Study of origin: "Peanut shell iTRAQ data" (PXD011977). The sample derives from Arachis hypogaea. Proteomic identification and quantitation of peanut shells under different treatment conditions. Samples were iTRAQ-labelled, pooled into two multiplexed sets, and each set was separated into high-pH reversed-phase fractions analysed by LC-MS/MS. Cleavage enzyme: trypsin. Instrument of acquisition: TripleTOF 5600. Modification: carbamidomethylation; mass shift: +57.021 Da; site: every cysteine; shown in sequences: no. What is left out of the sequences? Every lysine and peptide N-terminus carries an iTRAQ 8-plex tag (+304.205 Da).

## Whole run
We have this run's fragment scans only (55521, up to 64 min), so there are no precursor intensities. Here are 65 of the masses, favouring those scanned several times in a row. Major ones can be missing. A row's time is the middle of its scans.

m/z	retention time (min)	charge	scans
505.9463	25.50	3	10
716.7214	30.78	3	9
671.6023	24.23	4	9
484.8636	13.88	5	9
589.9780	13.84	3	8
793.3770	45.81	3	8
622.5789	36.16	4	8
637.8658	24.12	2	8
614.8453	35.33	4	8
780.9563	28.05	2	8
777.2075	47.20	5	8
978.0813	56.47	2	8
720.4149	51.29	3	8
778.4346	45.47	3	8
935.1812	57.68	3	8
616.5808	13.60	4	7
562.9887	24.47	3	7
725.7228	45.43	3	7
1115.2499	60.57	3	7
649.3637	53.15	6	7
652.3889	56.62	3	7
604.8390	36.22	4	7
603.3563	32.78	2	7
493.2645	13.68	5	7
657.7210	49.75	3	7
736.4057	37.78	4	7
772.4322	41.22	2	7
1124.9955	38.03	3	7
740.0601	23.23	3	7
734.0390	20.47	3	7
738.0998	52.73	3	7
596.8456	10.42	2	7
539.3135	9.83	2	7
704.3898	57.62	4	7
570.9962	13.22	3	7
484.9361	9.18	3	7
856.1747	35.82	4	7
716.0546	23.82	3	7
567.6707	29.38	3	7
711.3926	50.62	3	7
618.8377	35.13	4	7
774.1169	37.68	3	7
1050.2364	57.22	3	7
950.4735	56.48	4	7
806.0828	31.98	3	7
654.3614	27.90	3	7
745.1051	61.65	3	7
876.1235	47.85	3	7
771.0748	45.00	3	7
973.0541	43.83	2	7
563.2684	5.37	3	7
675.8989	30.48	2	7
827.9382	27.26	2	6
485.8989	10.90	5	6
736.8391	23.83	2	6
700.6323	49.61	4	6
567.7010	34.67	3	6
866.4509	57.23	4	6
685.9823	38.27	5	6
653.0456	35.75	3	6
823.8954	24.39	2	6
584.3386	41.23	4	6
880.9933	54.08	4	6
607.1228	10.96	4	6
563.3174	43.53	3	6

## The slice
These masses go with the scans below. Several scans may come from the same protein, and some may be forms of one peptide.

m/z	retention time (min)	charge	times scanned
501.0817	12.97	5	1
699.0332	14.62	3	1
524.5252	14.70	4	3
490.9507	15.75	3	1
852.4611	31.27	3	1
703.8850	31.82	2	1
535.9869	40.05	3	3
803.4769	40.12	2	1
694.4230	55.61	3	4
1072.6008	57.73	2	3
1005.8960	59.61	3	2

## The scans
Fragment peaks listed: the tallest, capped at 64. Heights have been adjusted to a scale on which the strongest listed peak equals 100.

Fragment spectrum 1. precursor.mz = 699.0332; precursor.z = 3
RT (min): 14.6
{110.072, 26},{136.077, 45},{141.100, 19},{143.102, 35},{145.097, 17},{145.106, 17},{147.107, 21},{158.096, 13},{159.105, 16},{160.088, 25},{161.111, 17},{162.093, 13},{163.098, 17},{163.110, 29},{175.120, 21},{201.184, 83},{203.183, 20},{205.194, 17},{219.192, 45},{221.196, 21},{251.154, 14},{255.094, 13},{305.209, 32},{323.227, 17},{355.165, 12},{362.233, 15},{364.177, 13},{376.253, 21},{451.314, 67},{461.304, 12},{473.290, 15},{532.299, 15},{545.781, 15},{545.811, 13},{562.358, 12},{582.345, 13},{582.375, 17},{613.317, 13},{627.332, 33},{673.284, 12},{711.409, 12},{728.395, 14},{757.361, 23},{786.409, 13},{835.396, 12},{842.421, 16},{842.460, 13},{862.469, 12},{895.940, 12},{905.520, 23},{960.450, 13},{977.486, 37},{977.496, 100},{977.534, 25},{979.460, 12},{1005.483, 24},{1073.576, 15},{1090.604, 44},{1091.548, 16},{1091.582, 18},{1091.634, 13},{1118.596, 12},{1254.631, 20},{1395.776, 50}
Proposed sequence: TREGNDLYMEMK
Match confidence: near certain, 99%
Assignments:
136.077 → imm(Y)
451.314 → y1
562.358 → b2
627.332 → b8²⁺
711.409 → y3
757.361 → b10²⁺
862.469 → b5
977.496 → b6
1118.596 → y6

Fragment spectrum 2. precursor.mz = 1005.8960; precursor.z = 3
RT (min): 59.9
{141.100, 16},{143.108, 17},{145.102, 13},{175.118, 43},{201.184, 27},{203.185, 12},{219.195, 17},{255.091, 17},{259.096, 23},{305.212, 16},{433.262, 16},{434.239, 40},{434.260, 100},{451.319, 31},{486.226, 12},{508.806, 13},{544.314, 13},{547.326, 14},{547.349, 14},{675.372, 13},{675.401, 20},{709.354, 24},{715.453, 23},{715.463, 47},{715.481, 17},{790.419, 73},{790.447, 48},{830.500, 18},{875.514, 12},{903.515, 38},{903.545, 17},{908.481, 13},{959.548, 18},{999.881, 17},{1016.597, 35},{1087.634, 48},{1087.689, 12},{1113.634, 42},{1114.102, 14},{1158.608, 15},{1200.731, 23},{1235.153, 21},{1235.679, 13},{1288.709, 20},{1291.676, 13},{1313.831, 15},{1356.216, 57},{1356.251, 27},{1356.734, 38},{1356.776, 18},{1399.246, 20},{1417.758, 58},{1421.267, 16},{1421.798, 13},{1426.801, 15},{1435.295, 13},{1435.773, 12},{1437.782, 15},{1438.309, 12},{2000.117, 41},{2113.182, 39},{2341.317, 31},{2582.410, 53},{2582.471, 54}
Proposed sequence: ELQDIIAILGLDELSEEDRLTVAR
Match confidence: near certain, 99%
Assignments:
175.118 → y1
259.096 → int. EE
305.212 → tag ion
434.260 → b1
547.349 → b2
675.401 → b3
709.354 → y12²⁺
715.453 → y6
790.419 → b4
830.500 → y7
875.514 → a5
903.515 → b5
908.481 → y16²⁺
999.881 → precursor-H2O³⁺
1016.597 → b6
1087.634 → b7
1113.634 → y20²⁺
1200.731 → b8
1235.153 → y22²⁺
1288.709 → y11
1421.267 → b23²⁺
2113.182 → y19
2582.410 → y23

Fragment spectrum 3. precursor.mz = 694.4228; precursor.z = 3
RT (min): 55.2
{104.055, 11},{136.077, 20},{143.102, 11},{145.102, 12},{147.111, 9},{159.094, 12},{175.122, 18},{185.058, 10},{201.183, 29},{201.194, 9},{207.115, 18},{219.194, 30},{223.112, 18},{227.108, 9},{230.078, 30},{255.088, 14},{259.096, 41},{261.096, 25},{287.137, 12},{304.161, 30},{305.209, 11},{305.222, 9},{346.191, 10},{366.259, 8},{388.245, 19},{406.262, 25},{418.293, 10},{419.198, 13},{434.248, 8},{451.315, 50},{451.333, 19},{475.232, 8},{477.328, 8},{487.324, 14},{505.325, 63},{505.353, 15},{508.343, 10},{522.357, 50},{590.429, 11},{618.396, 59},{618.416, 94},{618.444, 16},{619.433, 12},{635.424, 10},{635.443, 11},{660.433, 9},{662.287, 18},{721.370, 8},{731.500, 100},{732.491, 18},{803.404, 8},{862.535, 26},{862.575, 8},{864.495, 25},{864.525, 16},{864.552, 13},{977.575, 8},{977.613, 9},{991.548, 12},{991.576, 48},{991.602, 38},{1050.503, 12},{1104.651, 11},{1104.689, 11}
Proposed sequence: TVLIMELIN(+0.98)NIAK
Match confidence: toss-up, 55%
Other contenders: TVLIMELINN(+0.98)IAK - toss-up, 45%
Assignments (best match):
104.055 → imm(M)
230.078 → int. N(+0.98)N
305.209 → tag ion
406.262 → b1
451.315 → y1
477.328 → a2
487.324 → b2-H2O
505.325 → b2
522.357 → y2
590.429 → a3
618.416 → b3
635.443 → y3
731.500 → b4
862.535 → b5
864.495 → y5
977.575 → y6
991.576 → b6
1104.651 → b7

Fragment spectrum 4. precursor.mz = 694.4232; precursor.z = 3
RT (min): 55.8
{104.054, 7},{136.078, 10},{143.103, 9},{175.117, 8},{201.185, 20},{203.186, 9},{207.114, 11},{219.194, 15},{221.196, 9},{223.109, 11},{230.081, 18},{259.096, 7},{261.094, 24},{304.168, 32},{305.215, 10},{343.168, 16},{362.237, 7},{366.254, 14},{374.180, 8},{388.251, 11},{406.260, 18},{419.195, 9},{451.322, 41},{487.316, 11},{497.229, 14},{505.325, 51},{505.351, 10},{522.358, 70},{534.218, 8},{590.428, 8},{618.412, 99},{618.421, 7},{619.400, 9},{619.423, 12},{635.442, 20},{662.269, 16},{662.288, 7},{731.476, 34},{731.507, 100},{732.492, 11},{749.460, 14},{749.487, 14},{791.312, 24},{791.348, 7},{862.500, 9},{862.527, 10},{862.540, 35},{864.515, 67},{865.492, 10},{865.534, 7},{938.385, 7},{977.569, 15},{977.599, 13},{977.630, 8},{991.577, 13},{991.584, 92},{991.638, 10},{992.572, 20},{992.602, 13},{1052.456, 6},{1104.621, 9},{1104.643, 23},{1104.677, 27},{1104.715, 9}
Proposed sequence: TVLIMELIN(+0.98)NIAK
Match confidence: near certain, 98%
Assignments:
104.054 → imm(M)
261.094 → int. ME
305.215 → tag ion
406.260 → b1
451.322 → y1
487.316 → b2-H2O
505.325 → b2
522.358 → y2
590.428 → a3
618.412 → b3
635.442 → y3
731.476 → y4-H2O
731.507 → b4
749.487 → y4
862.540 → b5
864.515 → y5
977.599 → y6
991.577 → b6
1104.677 → b7

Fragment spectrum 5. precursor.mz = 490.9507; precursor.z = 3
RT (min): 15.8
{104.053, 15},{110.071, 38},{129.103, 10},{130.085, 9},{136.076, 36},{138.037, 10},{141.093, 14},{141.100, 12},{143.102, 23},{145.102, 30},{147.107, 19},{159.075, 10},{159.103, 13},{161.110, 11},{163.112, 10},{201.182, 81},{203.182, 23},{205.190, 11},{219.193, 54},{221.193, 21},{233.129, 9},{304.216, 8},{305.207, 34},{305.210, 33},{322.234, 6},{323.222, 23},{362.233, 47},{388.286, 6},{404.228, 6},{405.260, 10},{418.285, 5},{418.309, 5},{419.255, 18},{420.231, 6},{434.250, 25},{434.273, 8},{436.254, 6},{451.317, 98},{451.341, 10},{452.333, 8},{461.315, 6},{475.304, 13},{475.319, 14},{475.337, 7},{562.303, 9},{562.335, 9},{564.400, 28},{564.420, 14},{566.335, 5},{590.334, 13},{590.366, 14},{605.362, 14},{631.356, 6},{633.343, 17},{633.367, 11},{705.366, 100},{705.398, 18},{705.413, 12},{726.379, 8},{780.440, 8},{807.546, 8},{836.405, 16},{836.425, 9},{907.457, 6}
Proposed sequence: GIDDMALK
Match confidence: near certain, 99%
Assignments:
104.053 → imm(M)
305.210 → tag ion
362.233 → b1
451.317 → y1
475.319 → b2
564.400 → y2
590.334 → b3
705.366 → b4
836.405 → b5
907.457 → b6

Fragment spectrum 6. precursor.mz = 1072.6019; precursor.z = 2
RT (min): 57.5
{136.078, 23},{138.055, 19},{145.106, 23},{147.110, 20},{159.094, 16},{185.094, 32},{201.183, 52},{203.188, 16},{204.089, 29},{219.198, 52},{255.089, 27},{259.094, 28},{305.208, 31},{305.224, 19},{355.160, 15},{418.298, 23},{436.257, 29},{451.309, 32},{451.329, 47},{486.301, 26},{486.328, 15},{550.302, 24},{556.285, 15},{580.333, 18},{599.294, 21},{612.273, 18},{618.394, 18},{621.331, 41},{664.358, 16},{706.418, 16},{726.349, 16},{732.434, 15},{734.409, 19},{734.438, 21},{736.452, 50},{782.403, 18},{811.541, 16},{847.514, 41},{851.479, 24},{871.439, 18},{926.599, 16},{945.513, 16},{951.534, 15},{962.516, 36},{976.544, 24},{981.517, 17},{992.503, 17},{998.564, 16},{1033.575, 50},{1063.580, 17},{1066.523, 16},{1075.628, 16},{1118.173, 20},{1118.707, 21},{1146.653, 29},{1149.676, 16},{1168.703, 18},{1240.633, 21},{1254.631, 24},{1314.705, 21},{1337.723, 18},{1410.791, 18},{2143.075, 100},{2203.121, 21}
Proposed sequence: MNALLEGLFDGVEK
Match confidence: near certain, 99%
Assignments:
436.257 → b1
451.329 → y1
550.302 → b2
621.331 → b3
734.409 → b4
736.452 → y4
847.514 → b5
851.479 → y5
976.544 → b6
981.517 → y6-NH3
998.564 → y6
1033.575 → b7
1063.580 → precursor-H2O²⁺
1146.653 → b8
1410.791 → y10

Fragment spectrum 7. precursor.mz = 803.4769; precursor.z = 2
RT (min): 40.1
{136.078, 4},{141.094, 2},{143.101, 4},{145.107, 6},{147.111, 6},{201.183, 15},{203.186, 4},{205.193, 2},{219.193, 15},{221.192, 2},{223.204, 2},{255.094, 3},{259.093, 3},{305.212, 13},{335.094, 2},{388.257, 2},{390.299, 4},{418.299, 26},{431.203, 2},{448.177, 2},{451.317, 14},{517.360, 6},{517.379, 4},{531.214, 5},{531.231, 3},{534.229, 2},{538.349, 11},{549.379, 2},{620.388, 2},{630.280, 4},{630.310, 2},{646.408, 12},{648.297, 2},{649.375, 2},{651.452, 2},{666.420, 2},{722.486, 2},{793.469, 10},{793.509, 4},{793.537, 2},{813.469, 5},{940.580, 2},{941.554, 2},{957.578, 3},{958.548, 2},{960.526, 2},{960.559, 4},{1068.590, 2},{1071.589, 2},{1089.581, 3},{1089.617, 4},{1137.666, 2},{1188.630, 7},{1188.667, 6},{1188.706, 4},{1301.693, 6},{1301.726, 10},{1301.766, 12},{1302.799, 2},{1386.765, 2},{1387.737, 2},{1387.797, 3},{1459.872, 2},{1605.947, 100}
Proposed sequence: IVEFFQSK
Match confidence: near certain, 99%
Assignments:
305.212 → tag ion
390.299 → a1
418.299 → b1
451.317 → y1
517.360 → b2
538.349 → y2
646.408 → b3
649.375 → y3-NH3
666.420 → y3
793.469 → b4
813.469 → y4
960.559 → y5
1068.590 → b6
1071.589 → y6-H2O
1089.581 → y6
1188.667 → y7
1605.947 → precursor

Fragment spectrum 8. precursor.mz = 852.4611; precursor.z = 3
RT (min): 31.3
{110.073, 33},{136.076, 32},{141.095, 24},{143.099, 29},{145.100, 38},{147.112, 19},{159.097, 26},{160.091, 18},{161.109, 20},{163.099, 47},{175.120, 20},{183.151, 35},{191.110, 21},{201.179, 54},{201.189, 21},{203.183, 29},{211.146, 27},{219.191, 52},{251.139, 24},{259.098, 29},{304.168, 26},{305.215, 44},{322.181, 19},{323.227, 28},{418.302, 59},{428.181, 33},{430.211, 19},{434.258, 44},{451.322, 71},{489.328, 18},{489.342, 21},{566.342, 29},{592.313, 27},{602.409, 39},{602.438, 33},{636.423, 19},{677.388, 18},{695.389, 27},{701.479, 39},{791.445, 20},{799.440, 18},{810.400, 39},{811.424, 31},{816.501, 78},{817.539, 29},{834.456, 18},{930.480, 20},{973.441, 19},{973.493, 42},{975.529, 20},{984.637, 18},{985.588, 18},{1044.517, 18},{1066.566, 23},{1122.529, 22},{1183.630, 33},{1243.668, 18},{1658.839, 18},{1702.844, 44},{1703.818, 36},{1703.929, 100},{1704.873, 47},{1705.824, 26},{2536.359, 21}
Proposed sequence: LAIVDPASGDQPLYN(+0.98)EDK picked at isotope +1
Match confidence: very likely, 90%
Assignments:
136.076 → imm(Y)
418.302 → b1
451.322 → y1
489.328 → b2
566.342 → y2
592.313 → y7²⁺
602.409 → b3
677.388 → y3-H2O
695.389 → y3
701.479 → b4
810.400 → y4
816.501 → b5
973.493 → y5
1183.630 → y7
1243.668 → b10

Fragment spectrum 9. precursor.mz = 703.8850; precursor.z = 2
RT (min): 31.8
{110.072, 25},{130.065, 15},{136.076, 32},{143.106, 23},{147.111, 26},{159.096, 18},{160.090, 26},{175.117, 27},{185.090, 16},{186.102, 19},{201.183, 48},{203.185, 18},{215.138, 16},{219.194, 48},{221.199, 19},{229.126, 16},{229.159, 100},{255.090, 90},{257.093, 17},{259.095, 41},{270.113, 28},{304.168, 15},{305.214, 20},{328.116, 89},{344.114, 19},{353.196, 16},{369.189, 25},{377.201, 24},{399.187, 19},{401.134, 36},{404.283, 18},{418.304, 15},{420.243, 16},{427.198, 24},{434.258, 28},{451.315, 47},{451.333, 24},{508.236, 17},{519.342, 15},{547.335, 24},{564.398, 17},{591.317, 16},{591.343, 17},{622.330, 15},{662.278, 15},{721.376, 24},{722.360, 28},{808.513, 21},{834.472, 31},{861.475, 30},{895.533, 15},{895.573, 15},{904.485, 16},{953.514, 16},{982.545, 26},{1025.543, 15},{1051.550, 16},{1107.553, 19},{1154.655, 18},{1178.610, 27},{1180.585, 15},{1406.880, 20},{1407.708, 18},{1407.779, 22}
Proposed sequence: GMEVIDTGAPL
Match confidence: long shot, 25%
Assignments:
229.159 → y2
305.214 → tag ion
622.330 → b3
721.376 → b4
834.472 → b5
1107.553 → b8
1178.610 → b9

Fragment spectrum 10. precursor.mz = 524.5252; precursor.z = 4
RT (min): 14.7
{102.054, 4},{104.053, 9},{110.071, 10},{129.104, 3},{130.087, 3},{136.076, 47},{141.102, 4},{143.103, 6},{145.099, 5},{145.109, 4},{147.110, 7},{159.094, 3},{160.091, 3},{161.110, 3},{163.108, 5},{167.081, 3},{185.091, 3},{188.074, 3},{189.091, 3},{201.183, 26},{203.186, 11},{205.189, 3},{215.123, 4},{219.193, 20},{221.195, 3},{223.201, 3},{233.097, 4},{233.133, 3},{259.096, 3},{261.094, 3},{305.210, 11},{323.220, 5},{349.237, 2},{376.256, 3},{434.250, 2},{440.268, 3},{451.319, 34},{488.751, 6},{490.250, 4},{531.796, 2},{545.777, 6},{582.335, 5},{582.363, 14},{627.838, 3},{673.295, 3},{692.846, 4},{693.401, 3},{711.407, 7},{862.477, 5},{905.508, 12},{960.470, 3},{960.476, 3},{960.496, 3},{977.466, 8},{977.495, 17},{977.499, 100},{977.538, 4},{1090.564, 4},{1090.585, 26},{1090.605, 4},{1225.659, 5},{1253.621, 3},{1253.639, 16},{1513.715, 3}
Same neutral mass as scan 1, at another charge and at about the same time. Shared peaks include that scan's b5, b6, y1 and y3.
Proposed sequence: TREGNDLYMEMK
Match confidence: near certain, 99%
Assignments:
102.054 → imm(E)
104.053 → imm(M)
136.076 → imm(Y)
451.319 → y1
582.363 → y2
692.846 → b9²⁺
693.401 → y3-H2O
711.407 → y3
862.477 → b5
960.470 → b6-NH3
977.495 → b6
1090.585 → b7
1253.639 → b8
1513.715 → b10

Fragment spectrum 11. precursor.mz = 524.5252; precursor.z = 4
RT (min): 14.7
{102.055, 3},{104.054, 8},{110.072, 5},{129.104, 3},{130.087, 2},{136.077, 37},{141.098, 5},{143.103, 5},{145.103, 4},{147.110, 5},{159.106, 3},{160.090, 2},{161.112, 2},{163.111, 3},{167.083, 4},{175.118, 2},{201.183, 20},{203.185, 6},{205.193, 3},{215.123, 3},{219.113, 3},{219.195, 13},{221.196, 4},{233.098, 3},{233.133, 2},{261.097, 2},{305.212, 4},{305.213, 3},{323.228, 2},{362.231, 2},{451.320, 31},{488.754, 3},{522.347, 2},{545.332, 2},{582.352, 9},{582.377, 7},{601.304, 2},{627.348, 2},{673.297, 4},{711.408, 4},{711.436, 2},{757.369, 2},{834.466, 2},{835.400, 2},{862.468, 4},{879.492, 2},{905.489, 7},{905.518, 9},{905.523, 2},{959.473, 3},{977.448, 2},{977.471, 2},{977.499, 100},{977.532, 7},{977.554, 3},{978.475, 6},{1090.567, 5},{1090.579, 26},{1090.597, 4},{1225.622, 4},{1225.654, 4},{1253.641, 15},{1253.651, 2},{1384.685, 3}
Same precursor as scan 10 and at about the same time. Recurring here: scan 10's b5, b6, b7, b8, y1, y2 and y3.
Proposed sequence: TREGNDLYMEMK
Match confidence: near certain, 99%
Assignments:
102.055 → imm(E)
104.054 → imm(M)
136.077 → imm(Y)
305.213 → tag ion
451.320 → y1
545.332 → b2-NH3
582.352 → y2
711.408 → y3
757.369 → b10²⁺
862.468 → b5
959.473 → b6-H2O
977.499 → b6
1090.579 → b7
1225.654 → a8
1253.641 → b8
1384.685 → b9

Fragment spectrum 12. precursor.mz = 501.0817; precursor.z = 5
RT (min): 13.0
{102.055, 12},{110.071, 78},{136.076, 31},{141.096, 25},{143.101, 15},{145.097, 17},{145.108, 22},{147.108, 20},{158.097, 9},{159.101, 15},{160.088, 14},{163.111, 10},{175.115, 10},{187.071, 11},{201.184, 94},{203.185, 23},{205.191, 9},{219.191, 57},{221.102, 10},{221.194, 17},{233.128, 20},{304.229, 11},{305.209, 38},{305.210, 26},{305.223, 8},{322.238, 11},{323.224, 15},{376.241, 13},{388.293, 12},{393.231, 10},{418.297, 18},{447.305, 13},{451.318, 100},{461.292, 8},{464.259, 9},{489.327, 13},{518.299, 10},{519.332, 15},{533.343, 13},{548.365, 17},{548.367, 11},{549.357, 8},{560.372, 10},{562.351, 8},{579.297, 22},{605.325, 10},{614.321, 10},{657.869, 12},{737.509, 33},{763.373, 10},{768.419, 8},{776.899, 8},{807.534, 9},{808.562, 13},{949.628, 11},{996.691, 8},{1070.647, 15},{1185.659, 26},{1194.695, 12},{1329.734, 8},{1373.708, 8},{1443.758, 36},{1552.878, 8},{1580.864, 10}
Proposed sequence: KAFDDEEHPYLPK
Match confidence: near certain, 99%
Assignments:
102.055 → imm(E)
110.071 → imm(H)
136.076 → imm(Y)
451.318 → y1
461.292 → y5²⁺
548.367 → y2
614.321 → b10³⁺
657.869 → b6²⁺
737.509 → b1
808.562 → b2
1070.647 → b4
1185.659 → b5
1443.758 → b7

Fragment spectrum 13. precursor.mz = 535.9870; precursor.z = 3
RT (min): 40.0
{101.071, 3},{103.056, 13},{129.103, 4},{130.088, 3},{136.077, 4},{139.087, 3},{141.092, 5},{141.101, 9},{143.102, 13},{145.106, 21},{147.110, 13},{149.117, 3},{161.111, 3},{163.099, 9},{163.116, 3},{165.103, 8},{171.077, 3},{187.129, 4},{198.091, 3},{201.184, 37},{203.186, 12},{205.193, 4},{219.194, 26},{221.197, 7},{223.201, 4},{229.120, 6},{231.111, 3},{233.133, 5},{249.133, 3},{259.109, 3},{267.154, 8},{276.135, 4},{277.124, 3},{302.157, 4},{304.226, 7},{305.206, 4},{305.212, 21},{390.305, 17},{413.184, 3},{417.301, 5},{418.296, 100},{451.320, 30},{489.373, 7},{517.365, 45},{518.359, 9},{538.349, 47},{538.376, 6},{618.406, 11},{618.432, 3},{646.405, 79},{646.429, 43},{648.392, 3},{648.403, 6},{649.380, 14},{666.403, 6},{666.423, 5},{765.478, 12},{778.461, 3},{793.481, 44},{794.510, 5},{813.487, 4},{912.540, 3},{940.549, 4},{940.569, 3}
Same neutral mass as scan 7, in a different charge state and at about the same time. Recurring here: that scan's b1, b2, b3, b4, y1, y2 and y4.
Proposed sequence: IVEFFQSK
Match confidence: near certain, 99%
Assignments:
101.071 → imm(Q)
229.120 → int. VE
276.135 → int. FQ
305.212 → tag ion
390.305 → a1
418.296 → b1
451.320 → y1
489.373 → a2
517.365 → b2
538.349 → y2
618.406 → a3
646.405 → b3
648.403 → y3-H2O
649.380 → y3-NH3
666.403 → y3
765.478 → a4
793.481 → b4
813.487 → y4
940.549 → b5

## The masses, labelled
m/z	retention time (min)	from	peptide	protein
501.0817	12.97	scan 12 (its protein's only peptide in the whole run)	KAFDDEEHPYLPK	asparagine synthase (glutamine-hydrolyzing) (A0A445EVY7) (rests on one peptide)
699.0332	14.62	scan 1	TREGNDLYMEMK	atpB
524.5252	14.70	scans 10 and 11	TREGNDLYMEMK	atpB
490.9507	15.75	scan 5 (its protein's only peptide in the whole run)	GIDDMALK	T-complex protein 1 subunit alpha (A0A6B9VD42) (rests on one peptide)
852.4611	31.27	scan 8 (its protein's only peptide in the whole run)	LAIVDPASGDQPLYN(+0.98)EDK picked at isotope +1	asparagine synthase (glutamine-hydrolyzing) (A0A445EVY7) (rests on one peptide)
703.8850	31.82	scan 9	GMEVIDTGAPL (only a guess)	atpB, if the peptide is right
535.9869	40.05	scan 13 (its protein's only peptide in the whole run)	IVEFFQSK	Chi (rests on one peptide)
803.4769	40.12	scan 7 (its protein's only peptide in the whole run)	IVEFFQSK	Chi (rests on one peptide)
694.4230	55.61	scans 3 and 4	TVLIMELIN(+0.98)NIAK	atpB
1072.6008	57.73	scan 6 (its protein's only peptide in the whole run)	MNALLEGLFDGVEK	W2 domain-containing protein (A0A445ENW4) (rests on one peptide)
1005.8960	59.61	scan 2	ELQDIIAILGLDELSEEDRLTVAR	atpB

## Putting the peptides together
- Scans 1, 2, 3, 4, 10 and 11: 3 peptides of ATP synthase subunit beta, chloroplastic (atpB, A0A191UJ49). These scans cover residues 179-191, 206-217 and 400-423 of its 498 residues. Scan 9 may belong here too.
- Scans 8 and 12: 2 peptides of asparagine synthase (glutamine-hydrolyzing) (Ahy_A01g004386, A0A445EVY7). These scans cover residues 98-115 and 478-490 of its 632 residues.